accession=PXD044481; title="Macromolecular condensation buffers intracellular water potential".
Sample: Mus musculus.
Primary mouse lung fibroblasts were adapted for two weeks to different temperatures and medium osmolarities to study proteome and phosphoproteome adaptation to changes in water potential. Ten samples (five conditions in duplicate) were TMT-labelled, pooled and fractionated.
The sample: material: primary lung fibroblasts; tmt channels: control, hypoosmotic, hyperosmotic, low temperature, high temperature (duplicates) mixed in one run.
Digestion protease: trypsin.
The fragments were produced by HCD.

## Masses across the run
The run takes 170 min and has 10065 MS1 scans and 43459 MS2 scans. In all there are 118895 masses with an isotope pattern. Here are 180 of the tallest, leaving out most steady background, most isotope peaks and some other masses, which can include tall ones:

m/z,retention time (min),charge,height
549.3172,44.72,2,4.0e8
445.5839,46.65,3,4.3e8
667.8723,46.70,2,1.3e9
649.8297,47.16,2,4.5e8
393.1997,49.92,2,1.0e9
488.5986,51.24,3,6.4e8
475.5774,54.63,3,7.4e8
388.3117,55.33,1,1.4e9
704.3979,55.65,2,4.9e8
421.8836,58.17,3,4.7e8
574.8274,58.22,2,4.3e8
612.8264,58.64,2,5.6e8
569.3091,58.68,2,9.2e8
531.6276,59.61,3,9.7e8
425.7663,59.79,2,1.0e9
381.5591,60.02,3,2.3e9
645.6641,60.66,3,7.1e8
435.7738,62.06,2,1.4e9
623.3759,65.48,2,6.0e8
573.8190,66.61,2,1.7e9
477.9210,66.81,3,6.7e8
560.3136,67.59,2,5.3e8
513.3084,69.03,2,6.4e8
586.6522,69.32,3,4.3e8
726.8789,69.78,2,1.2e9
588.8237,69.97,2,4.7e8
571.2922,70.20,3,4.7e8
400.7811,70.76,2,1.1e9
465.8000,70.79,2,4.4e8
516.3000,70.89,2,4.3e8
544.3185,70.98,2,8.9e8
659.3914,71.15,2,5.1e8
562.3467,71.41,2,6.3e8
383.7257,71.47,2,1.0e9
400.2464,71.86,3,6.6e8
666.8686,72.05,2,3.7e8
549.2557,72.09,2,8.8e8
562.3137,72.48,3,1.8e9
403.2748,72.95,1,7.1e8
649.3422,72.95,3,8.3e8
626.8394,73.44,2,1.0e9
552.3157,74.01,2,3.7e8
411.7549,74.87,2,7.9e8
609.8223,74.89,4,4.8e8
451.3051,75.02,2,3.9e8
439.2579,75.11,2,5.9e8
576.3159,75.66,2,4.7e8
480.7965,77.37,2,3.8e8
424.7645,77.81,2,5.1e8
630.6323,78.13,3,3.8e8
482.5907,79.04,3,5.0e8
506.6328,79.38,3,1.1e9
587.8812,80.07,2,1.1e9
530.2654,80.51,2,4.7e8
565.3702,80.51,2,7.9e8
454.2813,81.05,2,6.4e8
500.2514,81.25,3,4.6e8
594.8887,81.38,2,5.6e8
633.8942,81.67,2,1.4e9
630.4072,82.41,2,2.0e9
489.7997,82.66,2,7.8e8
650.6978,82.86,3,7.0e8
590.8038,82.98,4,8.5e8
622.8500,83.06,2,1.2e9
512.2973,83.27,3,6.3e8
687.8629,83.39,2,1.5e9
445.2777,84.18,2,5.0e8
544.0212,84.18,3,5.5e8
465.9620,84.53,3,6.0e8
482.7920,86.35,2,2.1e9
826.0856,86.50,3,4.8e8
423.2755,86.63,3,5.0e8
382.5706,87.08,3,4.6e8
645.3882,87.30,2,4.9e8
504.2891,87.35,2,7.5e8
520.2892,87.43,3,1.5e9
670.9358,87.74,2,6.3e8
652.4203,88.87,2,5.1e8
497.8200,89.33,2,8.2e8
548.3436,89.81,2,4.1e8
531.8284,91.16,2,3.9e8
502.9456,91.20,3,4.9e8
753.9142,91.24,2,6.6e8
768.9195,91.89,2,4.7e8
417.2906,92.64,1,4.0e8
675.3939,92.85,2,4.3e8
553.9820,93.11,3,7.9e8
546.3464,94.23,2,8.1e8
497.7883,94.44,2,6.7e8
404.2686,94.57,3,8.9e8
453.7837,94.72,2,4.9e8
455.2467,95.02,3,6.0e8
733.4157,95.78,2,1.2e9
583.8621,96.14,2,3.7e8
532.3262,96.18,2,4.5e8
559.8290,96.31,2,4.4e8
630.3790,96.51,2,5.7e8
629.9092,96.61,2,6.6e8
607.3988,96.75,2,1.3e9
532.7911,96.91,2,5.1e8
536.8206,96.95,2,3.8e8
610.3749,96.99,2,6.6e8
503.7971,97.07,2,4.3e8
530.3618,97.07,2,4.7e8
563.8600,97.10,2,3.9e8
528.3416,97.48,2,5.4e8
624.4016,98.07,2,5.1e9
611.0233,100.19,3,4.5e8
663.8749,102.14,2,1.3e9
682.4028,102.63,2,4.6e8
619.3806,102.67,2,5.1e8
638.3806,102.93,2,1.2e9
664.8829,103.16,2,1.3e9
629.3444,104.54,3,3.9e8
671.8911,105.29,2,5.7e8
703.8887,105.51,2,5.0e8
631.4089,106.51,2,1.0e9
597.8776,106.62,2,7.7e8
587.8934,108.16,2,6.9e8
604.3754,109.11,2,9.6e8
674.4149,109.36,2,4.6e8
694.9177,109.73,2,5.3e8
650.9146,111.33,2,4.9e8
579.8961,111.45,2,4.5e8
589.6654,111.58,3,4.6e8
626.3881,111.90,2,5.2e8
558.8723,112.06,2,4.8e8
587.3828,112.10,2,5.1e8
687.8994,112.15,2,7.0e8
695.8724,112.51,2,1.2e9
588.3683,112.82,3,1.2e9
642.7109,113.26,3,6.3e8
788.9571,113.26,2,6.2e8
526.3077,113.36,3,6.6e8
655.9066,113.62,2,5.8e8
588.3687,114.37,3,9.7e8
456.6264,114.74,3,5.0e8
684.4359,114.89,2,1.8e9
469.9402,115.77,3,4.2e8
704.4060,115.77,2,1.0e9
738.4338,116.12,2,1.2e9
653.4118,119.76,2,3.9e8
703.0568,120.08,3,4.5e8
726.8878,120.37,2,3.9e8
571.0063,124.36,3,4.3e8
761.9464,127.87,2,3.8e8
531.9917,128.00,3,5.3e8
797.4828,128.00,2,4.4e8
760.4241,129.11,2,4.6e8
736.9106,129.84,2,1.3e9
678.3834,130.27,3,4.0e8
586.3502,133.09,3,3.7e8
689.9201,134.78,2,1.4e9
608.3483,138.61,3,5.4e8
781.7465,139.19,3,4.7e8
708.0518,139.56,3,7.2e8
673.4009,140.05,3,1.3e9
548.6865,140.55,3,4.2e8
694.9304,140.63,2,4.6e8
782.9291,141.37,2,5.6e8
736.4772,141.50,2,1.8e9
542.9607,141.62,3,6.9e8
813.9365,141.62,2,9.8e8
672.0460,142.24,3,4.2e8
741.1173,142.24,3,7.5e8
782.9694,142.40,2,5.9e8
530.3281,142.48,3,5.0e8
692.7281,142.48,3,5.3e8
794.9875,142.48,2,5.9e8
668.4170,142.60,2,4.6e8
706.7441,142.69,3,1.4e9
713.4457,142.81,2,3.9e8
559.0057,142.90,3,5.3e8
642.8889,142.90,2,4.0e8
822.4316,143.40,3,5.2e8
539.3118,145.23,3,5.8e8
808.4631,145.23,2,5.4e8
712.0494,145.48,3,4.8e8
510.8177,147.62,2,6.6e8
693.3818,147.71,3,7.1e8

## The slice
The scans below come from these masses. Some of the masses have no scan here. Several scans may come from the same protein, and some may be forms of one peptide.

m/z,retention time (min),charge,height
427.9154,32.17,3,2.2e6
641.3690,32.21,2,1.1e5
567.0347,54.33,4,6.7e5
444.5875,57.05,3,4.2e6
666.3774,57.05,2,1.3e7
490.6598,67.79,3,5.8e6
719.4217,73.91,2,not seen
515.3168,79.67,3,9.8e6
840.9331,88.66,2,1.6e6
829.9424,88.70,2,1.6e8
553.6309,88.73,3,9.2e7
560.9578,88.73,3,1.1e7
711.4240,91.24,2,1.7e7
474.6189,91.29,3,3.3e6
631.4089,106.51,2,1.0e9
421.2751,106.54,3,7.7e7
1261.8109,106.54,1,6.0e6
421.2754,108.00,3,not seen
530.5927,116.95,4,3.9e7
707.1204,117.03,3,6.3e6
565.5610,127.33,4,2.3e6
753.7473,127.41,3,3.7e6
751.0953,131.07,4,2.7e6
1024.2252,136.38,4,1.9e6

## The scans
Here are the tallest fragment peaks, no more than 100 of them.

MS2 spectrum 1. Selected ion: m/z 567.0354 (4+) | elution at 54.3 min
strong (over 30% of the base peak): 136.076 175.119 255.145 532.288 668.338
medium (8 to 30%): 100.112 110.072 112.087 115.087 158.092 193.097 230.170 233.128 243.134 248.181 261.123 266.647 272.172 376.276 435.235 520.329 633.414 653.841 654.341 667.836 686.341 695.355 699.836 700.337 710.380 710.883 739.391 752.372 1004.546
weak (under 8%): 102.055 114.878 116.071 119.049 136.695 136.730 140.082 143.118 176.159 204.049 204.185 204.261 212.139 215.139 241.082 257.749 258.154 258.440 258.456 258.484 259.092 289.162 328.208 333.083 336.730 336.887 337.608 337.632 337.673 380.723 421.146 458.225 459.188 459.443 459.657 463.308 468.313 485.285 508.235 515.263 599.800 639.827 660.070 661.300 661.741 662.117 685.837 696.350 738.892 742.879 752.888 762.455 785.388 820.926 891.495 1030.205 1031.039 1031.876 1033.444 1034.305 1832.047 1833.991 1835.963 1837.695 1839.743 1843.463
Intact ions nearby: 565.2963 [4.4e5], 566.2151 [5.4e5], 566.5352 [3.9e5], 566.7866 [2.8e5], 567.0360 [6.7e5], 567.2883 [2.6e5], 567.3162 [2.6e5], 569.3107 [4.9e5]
Peaks accounted for: y1 (175.119), y2 (272.172), y3 (435.235), y4 (532.288), y4^2+ (266.647), y5 (695.355), y6 (752.372), b11^2+ (599.800), b14^2+ (700.337), b16^2+ (785.388), y1-17 (158.092), y2-17 (255.145), y4-17 (515.263), R-17 immonium (112.087), Y immonium (136.076), tag ion (230.170)
Putative peptide: (+229.16)-GNMPQRGGGGGSGGIGYPYPR picked at isotope +1
Conf.: 0.90
Protein: Heterogeneous nuclear ribonucleoprotein U (Hnrnpu, Q8VEK3)

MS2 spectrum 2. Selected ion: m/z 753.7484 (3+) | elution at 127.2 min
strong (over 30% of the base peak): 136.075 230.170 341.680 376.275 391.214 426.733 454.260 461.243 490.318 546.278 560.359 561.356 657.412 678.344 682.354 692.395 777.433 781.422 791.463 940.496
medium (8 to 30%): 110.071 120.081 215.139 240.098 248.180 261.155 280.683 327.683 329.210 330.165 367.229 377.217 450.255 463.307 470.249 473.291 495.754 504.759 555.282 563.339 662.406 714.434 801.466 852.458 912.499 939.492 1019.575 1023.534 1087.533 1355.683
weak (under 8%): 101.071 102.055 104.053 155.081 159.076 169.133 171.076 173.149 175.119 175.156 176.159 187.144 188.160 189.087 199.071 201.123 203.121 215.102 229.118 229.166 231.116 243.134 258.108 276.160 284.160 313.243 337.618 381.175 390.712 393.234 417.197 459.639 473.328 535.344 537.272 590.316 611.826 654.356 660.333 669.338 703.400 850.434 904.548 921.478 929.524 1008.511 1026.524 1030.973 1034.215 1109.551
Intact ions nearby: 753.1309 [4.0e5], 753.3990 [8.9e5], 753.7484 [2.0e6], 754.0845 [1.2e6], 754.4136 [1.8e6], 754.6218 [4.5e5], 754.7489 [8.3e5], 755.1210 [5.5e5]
Peaks accounted for: y1 (376.275), y2 (490.318), y3 (561.356), y4 (692.395), y5 (791.463), y6 (904.548), y7 (1019.575), b1 (367.229), b2 (454.260), b3^2+ (276.160), b4 (682.354), b4^2+ (341.680), b5 (781.422), b5^2+ (391.214), b6 (852.458), b6^2+ (426.733), b7 (939.492), b7^2+ (470.249), b8 (1026.524), b11 (1355.683), b11^2+ (678.344), y2-17 (473.291), b7-18 (921.478), b7-18^2+ (461.243), b8-18 (1008.511), b8-18^2+ (504.759), b9-18 (1109.551), b9-18^2+ (555.282), b10-18^2+ (611.826), b11-18^2+ (669.338), a4 (654.356), internal AS (159.076), internal ST-18 (171.076), internal TL-28 (187.144), internal ST (189.087), internal LD-28 (201.123), internal MV-28 (203.121), internal TL (215.139), internal LD (229.118), internal MV (231.116), internal TLD (330.165), internal STLD (417.197), M immonium (104.053), H immonium (110.071), tag ion (230.170)
Putative peptide: (+229.16)-HSPMVASSTLDIVMANK(+229.16)
Conf.: 0.99
Protein: Ribonucleoside-diphosphate reductase large subunit (Rrm1, P07742)

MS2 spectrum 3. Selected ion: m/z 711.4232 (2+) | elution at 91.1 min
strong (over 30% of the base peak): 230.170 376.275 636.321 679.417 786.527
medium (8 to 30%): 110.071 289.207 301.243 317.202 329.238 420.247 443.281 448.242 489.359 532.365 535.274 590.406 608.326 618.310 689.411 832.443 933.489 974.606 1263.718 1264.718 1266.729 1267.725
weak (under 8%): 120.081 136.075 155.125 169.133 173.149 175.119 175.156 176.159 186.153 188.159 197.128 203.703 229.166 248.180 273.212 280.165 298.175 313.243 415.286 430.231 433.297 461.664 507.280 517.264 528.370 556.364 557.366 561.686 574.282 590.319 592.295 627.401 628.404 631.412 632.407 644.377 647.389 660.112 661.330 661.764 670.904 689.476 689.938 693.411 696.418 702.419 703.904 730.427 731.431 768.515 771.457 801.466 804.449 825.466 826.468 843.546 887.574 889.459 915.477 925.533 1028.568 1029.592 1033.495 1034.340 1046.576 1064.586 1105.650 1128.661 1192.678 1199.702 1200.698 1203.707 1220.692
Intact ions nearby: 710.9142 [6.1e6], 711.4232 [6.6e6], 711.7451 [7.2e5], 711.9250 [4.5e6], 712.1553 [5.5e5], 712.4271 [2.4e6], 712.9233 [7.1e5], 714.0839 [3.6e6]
Peaks accounted for: y1 (376.275), y2 (489.359), y3 (590.406), y4 (689.476), y5 (786.527), y6 (887.574), y7 (974.606), y8 (1105.650), b1 (317.202), b2 (448.242), b3 (535.274), b4 (636.321), b6 (832.443), b7 (933.489), b8 (1046.576), y5-18 (768.515), b2-18 (430.231), b3-18 (517.264), b4-18 (618.310), b7-18 (915.477), b8-18 (1028.568), a1 (289.207), a2 (420.247), a3 (507.280), a4 (608.326), a6 (804.449), precursor-18^2+ (702.419), internal TPV-18 (280.165), internal TPV (298.175), tag ion (230.170)
Putative peptide: (+229.16)-SMSTPVTLK(+229.16)
Conf.: 0.99
Protein: Acyl-coenzyme A thioesterase 9, mitochondrial (Acot9, Q9R0X4) (or a close relative)

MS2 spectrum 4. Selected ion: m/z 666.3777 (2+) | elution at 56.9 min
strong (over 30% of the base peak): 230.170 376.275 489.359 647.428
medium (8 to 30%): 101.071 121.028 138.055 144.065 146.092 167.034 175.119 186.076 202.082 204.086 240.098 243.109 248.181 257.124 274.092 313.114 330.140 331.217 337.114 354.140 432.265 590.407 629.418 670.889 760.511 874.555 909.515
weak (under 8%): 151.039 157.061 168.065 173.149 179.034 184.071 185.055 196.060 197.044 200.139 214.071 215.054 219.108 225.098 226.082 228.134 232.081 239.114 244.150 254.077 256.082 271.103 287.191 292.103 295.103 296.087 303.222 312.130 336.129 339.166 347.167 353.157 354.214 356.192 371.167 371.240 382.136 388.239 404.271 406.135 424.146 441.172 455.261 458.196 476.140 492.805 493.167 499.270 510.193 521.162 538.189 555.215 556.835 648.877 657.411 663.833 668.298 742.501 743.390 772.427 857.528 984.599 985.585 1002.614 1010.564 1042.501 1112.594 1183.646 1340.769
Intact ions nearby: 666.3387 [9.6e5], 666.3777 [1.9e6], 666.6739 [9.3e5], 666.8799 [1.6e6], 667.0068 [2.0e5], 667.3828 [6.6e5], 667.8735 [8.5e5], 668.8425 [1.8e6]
Peaks accounted for: y1 (376.275), y2 (489.359), y3 (590.407), y4 (647.428), y5 (760.511), y6 (874.555), y7 (1002.614), b2 (202.082), b3 (330.140), b4 (458.196), y4-18 (629.418), y5-18 (742.501), y6-17 (857.528), y7-18 (984.599), y7-17 (985.585), y7-18^2+ (492.805), y8-18^2+ (556.835), b2-18 (184.071), b2-17 (185.055), b3-18 (312.130), b3-17 (313.114), b4-17 (441.172), b5-17 (555.215), b6-17 (668.298), internal NL-28 (200.139), internal NL (228.134), internal NQ (243.109), internal QQ (257.124), internal QNL (356.192), internal NQQ (371.167), Q immonium (101.071), tag ion (230.170)
Putative peptide: SNQQNLGTIK(+229.16)
Conf.: 0.99
Protein: Ribonucleoside-diphosphate reductase large subunit (Rrm1, P07742)

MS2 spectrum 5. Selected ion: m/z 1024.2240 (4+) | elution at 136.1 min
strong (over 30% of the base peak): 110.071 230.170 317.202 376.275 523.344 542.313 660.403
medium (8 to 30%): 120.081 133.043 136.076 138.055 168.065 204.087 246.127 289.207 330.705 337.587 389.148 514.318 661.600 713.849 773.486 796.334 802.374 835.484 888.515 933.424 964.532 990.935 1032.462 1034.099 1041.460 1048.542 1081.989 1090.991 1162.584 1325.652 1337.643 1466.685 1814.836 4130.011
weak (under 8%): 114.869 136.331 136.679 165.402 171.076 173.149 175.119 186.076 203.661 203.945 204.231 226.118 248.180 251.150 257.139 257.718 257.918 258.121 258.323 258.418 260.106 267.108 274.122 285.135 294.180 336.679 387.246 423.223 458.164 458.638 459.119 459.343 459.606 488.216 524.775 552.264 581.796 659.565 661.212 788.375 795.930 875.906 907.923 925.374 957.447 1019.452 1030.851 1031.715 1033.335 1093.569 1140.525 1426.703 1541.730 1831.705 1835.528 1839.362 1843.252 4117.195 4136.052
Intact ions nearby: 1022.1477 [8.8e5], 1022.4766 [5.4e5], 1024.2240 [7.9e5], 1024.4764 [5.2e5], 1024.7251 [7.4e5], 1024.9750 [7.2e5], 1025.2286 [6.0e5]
Peaks accounted for: y1 (376.275), y2 (523.344), y3 (660.403), y3^2+ (330.705), y4 (773.486), y4^2+ (387.246), y5 (888.515), y6 (1048.542), y6^2+ (524.775), y7 (1162.584), y7^2+ (581.796), y8 (1325.652), y9 (1426.703), y9^2+ (713.849), y10 (1541.730), y12 (1814.836), y12^2+ (907.923), y13^2+ (957.447), b1 (317.202), b3 (542.313), b6 (835.484), b7 (964.532), b8 (1093.569), b10 (1337.643), b11 (1466.685), b12^2+ (802.374), b13^2+ (875.906), b14^2+ (933.424), b15^2+ (990.935), b16^2+ (1041.460), b17^2+ (1090.991), b18^2+ (1140.525), b16-18^2+ (1032.462), b17-18^2+ (1081.989), a1 (289.207), a3 (514.318), internal PQ (226.118), internal C(+57.02)L-28 (246.127), internal LH (251.150), internal HF-28 (257.139), internal VC(+57.02) (260.106), internal EH (267.108), internal C(+57.02)L (274.122), internal HF (285.135), internal PPV (294.180), internal C(+57.02)LD (389.148), internal PPVE (423.223), internal VC(+57.02)LD (488.216), internal PPVEE (552.264), H immonium (110.071), F immonium (120.081), C(cam) immonium (133.043), Y immonium (136.076), tag ion (230.170)
Putative peptide: (+229.16)-SPQPPVEEEDEHFDDTVVC(+57.02)LDTYNC(+57.02)DLHFK(+229.16)
Conf.: 0.99
Protein: Heterogeneous nuclear ribonucleoprotein U (Hnrnpu, Q8VEK3)

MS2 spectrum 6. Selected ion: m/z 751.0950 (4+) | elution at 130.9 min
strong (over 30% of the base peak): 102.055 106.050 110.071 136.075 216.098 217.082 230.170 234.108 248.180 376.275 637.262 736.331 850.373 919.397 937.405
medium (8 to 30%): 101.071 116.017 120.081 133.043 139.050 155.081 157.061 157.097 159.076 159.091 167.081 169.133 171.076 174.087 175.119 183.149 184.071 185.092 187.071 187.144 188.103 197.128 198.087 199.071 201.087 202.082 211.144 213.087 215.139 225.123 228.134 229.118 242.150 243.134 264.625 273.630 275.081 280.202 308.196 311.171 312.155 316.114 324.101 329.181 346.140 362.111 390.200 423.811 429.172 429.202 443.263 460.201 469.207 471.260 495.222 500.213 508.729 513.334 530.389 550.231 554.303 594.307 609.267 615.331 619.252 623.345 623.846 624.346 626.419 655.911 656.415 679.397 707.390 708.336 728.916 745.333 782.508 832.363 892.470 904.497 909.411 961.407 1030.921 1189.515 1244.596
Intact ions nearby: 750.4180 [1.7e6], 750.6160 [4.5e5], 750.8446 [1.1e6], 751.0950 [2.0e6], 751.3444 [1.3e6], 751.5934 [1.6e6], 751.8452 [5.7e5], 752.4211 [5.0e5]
Peaks accounted for: y1 (106.050), y2 (234.108), b1 (390.200), b2 (550.231), b3 (637.262), b4 (736.331), b5 (850.373), b6 (937.405), b9 (1244.596), y2-18 (216.098), y2-17 (217.082), y3-18 (329.181), b3-18 (619.252), b5-18 (832.363), b6-18 (919.397), a3 (609.267), a4 (708.336), a6 (909.411), internal PPL (308.196), internal DAE (316.114), internal C(+57.02)NS (362.111), internal PPLY (471.260), internal PPLYC(+57.02)N (745.333), Q immonium (101.071), E immonium (102.055), C(cam) immonium (133.043), Y immonium (136.075), tag ion (230.170)
Putative peptide: (+229.16)-C(+57.02)C(+57.02)SVNSPPLYC(+57.02)NSEIDAEINTLQS picked at isotope +1
Conf.: 0.85
Other contenders: none of these 0.15
Protein: Vitamin D-binding protein (GC, Q3MHN5, Bos taurus), a common contaminant

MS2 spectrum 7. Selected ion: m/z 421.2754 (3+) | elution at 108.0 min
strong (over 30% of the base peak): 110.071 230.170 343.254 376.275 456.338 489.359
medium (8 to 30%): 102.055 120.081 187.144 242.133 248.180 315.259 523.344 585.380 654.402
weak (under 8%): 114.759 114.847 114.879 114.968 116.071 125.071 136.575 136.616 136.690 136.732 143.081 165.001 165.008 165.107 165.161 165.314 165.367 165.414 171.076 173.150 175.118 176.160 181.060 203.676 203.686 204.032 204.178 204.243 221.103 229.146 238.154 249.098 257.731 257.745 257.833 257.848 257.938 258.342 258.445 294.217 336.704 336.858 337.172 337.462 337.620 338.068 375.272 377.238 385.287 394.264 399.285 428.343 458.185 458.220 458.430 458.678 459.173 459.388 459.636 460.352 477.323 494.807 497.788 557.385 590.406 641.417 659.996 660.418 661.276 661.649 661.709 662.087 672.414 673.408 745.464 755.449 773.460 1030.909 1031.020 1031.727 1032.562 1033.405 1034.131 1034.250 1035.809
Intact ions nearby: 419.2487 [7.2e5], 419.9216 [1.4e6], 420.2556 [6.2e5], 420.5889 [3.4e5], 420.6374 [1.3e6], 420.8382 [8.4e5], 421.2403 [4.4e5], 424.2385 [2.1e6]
Peaks accounted for: y1 (376.275), y2 (489.359), y3 (590.406), b1 (343.254), b2 (456.338), b3 (585.380), b4 (672.414), b5 (773.460), y4-17 (660.418), b4-18 (654.402), b5-18 (755.449), a1 (315.259), a2 (428.343), a3 (557.385), a5 (745.464), E immonium (102.055), tag ion (230.170)
Putative peptide: (+229.16)-ILESTLK(+229.16)
Conf.: 0.98
Protein: Vitamin D-binding protein (GC, Q3MHN5, Bos taurus), a common contaminant

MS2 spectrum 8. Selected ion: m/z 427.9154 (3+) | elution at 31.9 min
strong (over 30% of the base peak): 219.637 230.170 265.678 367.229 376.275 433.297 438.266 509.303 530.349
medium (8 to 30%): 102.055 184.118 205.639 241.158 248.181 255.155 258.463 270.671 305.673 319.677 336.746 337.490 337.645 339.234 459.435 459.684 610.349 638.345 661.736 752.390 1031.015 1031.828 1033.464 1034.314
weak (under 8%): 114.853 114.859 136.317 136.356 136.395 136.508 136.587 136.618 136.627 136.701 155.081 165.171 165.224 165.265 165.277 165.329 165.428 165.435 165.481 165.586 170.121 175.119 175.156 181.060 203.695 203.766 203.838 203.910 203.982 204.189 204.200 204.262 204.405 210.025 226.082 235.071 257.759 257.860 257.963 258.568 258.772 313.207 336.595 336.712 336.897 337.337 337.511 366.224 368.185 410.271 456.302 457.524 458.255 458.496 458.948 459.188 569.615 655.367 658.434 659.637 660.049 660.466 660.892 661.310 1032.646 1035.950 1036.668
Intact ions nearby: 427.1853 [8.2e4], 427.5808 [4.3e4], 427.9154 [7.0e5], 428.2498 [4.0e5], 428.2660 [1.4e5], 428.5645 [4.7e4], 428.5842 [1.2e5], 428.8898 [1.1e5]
Peaks accounted for: y1 (376.275), y2 (433.297), y3 (530.349), y3^2+ (265.678), y7^2+ (458.255), b1 (367.229), b1^2+ (184.118), b2 (438.266), b2^2+ (219.637), b3 (509.303), b3^2+ (255.155), b4 (638.345), b4^2+ (319.677), b5 (752.390), b5-17^2+ (368.185), a1 (339.234), a2 (410.271), a4 (610.349), internal PG (155.081), E immonium (102.055), tag ion (230.170)
Putative peptide: (+229.16)-HAAENPGK(+229.16)
Conf.: 0.99
Protein: Heterogeneous nuclear ribonucleoprotein U (Hnrnpu, Q8VEK3)

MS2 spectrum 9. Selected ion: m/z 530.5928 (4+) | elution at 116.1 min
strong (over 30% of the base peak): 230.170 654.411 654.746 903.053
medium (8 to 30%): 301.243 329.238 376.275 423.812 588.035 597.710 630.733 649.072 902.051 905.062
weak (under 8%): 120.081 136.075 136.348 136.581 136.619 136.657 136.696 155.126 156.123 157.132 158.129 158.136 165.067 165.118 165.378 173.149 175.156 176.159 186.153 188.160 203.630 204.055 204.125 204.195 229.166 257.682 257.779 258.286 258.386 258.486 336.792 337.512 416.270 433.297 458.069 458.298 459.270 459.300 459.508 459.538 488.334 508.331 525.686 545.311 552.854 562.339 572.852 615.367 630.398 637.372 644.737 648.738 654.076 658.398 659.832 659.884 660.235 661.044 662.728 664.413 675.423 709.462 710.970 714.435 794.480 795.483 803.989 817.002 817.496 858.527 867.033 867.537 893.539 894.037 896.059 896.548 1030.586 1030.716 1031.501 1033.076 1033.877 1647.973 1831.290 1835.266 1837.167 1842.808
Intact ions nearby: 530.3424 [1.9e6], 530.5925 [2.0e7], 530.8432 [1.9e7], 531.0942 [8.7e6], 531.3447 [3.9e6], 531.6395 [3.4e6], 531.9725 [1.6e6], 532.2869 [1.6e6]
Peaks accounted for: y1 (376.275), y3^2+ (423.812), y4^2+ (488.334), y5^2+ (552.854), y7^3+ (525.686), y9^2+ (896.059), y9^3+ (597.710), b1 (329.238), b2 (416.270), b3 (545.311), b4 (658.398), b5^2+ (508.331), b6^2+ (572.852), b7^2+ (637.372), a1 (301.243), a4 (630.398), tag ion (230.170)
Putative peptide: (+229.16)-VSELK(+229.16)EELK(+229.16)K(+229.16)
Conf.: 0.99
Protein: Heterogeneous nuclear ribonucleoprotein U (Hnrnpu, Q8VEK3)

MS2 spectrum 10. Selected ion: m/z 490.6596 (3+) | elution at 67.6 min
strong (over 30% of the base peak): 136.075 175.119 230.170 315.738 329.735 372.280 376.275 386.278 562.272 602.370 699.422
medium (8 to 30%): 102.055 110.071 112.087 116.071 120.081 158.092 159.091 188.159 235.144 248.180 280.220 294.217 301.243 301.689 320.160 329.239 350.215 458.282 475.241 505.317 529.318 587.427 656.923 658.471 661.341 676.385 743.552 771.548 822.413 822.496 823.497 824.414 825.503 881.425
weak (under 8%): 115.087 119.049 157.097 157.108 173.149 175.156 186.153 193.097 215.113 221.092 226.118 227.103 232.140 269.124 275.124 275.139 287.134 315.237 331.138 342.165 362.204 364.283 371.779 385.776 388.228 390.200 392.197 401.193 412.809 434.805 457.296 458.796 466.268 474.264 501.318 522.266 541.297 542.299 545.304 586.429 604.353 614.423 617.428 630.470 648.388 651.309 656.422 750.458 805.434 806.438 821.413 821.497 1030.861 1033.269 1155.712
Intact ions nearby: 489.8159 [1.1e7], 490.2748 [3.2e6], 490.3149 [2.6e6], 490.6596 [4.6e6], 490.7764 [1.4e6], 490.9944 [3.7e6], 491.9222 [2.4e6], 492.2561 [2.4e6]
Peaks accounted for: y1 (376.275), y2 (505.317), y3 (602.370), y3^2+ (301.689), y4 (699.422), y4^2+ (350.215), b1 (587.427), b1^2+ (294.217), b2^2+ (329.735), b3 (771.548), b3^2+ (386.278), b4^2+ (434.805), a2 (630.470), a3 (743.552), E immonium (102.055), tag ion (230.170)
Putative peptide: (+229.16)-K(+229.16)ALPPEK(+229.16)
Conf.: 0.99
Protein: Heterogeneous nuclear ribonucleoprotein U (Hnrnpu, Q8VEK3)

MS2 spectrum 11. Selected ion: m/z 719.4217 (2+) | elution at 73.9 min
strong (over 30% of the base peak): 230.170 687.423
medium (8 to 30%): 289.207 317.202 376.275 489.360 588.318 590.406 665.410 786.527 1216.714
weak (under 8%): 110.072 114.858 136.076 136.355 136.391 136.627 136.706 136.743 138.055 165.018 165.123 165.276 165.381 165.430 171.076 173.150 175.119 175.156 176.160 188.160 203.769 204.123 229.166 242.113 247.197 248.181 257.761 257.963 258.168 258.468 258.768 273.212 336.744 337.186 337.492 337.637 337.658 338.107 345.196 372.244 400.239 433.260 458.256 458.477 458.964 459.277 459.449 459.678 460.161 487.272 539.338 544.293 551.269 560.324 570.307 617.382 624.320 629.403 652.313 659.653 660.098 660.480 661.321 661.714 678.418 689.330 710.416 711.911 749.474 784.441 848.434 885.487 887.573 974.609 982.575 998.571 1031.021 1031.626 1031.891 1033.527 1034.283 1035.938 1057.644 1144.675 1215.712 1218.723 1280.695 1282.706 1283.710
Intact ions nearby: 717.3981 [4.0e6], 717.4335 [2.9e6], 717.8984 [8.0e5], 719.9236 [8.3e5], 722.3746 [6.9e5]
Against scan 3, the neutral mass is about 16.00 Da heavier. Shared peaks include scan 3's b1, y1, y2, y3, y5, y6 and y7. Moved by the same mass: scan 3's b3 to 551.269, b4 to 652.313, b6 to 848.434.
Peaks accounted for: y1 (376.275), y2 (489.360), y3 (590.406), y5 (786.527), y6 (887.573), y7 (974.609), b1 (317.202), b3 (551.269), b4 (652.313), b6 (848.434), y8-64 (1057.644), b2-64 (400.239), b3-64 (487.272), b4-64 (588.318), b6-64 (784.441), b7-64 (885.487), b8-64 (998.571), a1 (289.207), a4 (624.320), precursor-64^2+ (687.423), precursor-18^2+ (710.416), tag ion (230.170)
Putative peptide: (+229.16)-SM(+15.99)STPVTLK(+229.16)
Conf.: 0.99
Protein: Acyl-coenzyme A thioesterase 9, mitochondrial (Acot9, Q9R0X4) (or a close relative)

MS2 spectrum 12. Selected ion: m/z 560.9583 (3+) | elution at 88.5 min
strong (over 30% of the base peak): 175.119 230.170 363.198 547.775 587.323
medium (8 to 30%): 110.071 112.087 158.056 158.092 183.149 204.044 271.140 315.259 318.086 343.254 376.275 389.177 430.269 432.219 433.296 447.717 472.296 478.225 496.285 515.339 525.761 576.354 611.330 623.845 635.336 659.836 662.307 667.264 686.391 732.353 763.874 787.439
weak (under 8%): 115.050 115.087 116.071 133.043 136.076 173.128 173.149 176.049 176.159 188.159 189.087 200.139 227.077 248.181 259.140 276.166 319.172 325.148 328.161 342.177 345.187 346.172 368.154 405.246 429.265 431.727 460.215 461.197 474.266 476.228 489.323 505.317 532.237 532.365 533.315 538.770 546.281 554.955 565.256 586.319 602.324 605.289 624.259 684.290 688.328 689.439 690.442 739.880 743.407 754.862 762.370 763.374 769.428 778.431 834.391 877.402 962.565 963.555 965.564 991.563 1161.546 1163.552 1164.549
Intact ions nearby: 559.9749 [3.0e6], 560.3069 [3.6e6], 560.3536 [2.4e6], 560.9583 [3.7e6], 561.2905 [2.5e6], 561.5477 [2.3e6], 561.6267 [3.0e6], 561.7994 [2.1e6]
Peaks accounted for: none
Putative peptide: none found

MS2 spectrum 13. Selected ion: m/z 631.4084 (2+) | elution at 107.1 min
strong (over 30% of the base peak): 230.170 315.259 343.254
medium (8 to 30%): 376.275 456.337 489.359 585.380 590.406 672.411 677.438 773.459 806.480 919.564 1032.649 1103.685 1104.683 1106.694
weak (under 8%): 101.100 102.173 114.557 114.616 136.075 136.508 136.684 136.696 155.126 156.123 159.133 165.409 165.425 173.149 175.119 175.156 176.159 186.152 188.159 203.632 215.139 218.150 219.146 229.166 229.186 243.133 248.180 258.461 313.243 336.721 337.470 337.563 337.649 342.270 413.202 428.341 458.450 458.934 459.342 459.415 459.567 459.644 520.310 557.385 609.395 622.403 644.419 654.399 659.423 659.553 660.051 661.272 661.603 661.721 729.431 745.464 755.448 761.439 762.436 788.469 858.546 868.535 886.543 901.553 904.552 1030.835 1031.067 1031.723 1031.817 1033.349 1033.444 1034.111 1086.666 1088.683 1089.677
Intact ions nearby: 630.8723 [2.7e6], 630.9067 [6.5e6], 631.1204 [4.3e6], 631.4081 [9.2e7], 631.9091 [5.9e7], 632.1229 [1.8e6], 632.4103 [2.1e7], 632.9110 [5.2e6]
Same neutral mass as scan 7, in a different charge state. The peaks in common include that scan's b1, b2, b3, b4, b5, y1, y2 and y3.
Peaks accounted for: y1 (376.275), y2 (489.359), y3 (590.406), y4 (677.438), y5 (806.480), y6 (919.564), b1 (343.254), b2 (456.337), b3 (585.380), b4 (672.411), b5 (773.459), b6 (886.543), y4-18 (659.423), y5-18 (788.469), y6-18 (901.553), b4-18 (654.399), b5-18 (755.448), b6-18 (868.535), a1 (315.259), a2 (428.341), a3 (557.385), a4 (644.419), a5 (745.464), a6 (858.546), precursor-18^2+ (622.403), internal TL (215.139), internal LE (243.133), tag ion (230.170)
Putative peptide: (+229.16)-ILESTLK(+229.16)
Conf.: 0.99
Protein: Vitamin D-binding protein (GC, Q3MHN5, Bos taurus), a common contaminant

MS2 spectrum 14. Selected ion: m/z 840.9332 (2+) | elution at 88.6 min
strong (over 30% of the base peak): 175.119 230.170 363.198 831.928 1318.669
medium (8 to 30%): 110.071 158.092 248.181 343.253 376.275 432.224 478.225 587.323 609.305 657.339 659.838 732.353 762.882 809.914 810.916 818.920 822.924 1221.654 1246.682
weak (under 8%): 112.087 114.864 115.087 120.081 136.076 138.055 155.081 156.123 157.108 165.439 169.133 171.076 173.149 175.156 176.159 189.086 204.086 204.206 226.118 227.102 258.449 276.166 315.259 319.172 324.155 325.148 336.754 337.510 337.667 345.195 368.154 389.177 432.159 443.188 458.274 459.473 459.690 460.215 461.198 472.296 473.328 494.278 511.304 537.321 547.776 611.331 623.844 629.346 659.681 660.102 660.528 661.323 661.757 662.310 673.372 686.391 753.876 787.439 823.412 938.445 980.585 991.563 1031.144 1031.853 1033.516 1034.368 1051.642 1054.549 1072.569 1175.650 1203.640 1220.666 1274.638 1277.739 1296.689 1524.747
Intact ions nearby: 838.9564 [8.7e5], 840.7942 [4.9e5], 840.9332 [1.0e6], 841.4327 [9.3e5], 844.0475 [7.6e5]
Peaks accounted for: none
Putative peptide: not identified

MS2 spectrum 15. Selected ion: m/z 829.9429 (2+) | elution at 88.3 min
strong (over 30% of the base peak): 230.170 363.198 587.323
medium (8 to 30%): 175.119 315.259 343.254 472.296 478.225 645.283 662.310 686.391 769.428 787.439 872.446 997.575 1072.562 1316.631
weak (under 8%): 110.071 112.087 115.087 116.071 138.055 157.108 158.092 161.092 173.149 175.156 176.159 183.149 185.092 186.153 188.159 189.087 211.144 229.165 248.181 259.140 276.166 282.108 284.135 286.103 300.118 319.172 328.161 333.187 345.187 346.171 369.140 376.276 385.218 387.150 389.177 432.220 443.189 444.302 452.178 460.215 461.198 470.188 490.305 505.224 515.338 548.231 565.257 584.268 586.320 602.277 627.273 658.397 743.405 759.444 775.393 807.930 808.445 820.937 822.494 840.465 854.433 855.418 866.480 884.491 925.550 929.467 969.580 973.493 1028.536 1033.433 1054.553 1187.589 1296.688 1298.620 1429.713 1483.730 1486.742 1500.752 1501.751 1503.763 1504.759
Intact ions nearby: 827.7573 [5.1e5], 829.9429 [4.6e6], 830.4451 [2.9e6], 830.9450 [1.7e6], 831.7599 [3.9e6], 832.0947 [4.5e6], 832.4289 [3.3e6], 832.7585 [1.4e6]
Peaks accounted for: y1 (175.119), y2 (276.166), y3 (363.198), y4 (478.225), y5 (565.257), y6 (662.310), y7 (775.393), y8 (872.446), y9 (973.493), y10 (1072.562), y11 (1187.589), y12 (1316.631), b1 (343.254), b2 (472.296), b3 (587.323), b4 (686.391), b5 (787.439), b6 (884.491), b7 (997.575), b10 (1296.688), y1-18 (157.108), y1-17 (158.092), y2-17 (259.140), y3-18 (345.187), y3-17 (346.171), y4-18 (460.215), y4-17 (461.198), y5-17 (548.231), y6-17 (645.283), y8-18 (854.433), y8-17 (855.418), y10-18 (1054.553), y12-18 (1298.620), b5-18 (769.428), b6-18 (866.480), a1 (315.259), a2 (444.302), a4 (658.397), a5 (759.444), a7 (969.580), precursor-18^2+ (820.937), internal ST-28 (161.092), internal PI-28 (183.149), internal PS (185.092), internal ST (189.087), internal PI (211.144), internal PSD-18 (282.108), internal PSD (300.118), internal PSDS (387.150), R-17 immonium (112.087), tag ion (230.170)
Putative peptide: (+229.16)-IEDVTPIPSDSTR
Conf.: 0.99
Protein: Small ribosomal subunit protein uS11 (Rps14, P62264)

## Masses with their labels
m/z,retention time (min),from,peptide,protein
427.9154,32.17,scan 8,(+229.16)-HAAENPGK(+229.16),Hnrnpu
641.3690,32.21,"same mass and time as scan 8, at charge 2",(+229.16)-HAAENPGK(+229.16),Hnrnpu
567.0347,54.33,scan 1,(+229.16)-GNMPQRGGGGGSGGIGYPYPR picked at isotope +1,Hnrnpu
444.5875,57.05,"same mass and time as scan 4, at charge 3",SNQQNLGTIK(+229.16),Rrm1
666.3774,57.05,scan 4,SNQQNLGTIK(+229.16),Rrm1
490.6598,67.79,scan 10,(+229.16)-K(+229.16)ALPPEK(+229.16),Hnrnpu
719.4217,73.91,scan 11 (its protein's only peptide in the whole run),(+229.16)-SM(+15.99)STPVTLK(+229.16),Acot9 (or a close relative) (rests on one peptide)
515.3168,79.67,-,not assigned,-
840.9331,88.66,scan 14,not assigned,-
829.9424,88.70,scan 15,(+229.16)-IEDVTPIPSDSTR,Rps14
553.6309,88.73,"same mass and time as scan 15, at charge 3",(+229.16)-IEDVTPIPSDSTR,Rps14
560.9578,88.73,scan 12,not assigned,-
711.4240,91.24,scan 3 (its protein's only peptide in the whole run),(+229.16)-SMSTPVTLK(+229.16),Acot9 (or a close relative) (rests on one peptide)
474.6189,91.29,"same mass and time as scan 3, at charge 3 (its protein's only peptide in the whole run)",(+229.16)-SMSTPVTLK(+229.16),Acot9 (or a close relative) (rests on one peptide)
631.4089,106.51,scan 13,(+229.16)-ILESTLK(+229.16),"GC of Bos taurus, a contaminant"
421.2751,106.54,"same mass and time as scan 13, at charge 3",(+229.16)-ILESTLK(+229.16),"GC of Bos taurus, a contaminant"
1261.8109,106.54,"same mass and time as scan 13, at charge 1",(+229.16)-ILESTLK(+229.16),"GC of Bos taurus, a contaminant"
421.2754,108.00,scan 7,(+229.16)-ILESTLK(+229.16),"GC of Bos taurus, a contaminant"
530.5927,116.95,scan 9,(+229.16)-VSELK(+229.16)EELK(+229.16)K(+229.16),Hnrnpu
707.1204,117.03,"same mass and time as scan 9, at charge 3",(+229.16)-VSELK(+229.16)EELK(+229.16)K(+229.16),Hnrnpu
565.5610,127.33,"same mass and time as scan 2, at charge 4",(+229.16)-HSPMVASSTLDIVMANK(+229.16),Rrm1
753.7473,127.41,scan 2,(+229.16)-HSPMVASSTLDIVMANK(+229.16),Rrm1
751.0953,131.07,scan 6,(+229.16)-C(+57.02)C(+57.02)SVNSPPLYC(+57.02)NSEIDAEINTLQS picked at isotope +1,"GC of Bos taurus, a contaminant"
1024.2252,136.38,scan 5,(+229.16)-SPQPPVEEEDEHFDDTVVC(+57.02)LDTYNC(+57.02)DLHFK(+229.16),Hnrnpu

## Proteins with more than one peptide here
- Scans 1, 5, 8, 9 and 10: 5 peptides of Heterogeneous nuclear ribonucleoprotein U (Hnrnpu, Q8VEK3). These scans cover residues 13-22, 247-276, 493-500, 651-657 and 710-730 of its 800 residues.
- Scans 2 and 4: 2 peptides of Ribonucleoside-diphosphate reductase large subunit (Rrm1, P07742). These scans cover residues 112-128 and 415-424 of its 792 residues.
- Scans 6, 7 and 13: 2 peptides of Vitamin D-binding protein (GC, Q3MHN5, Bos taurus), a common contaminant. These scans cover residues 363-369 and 451-474 of its 474 residues.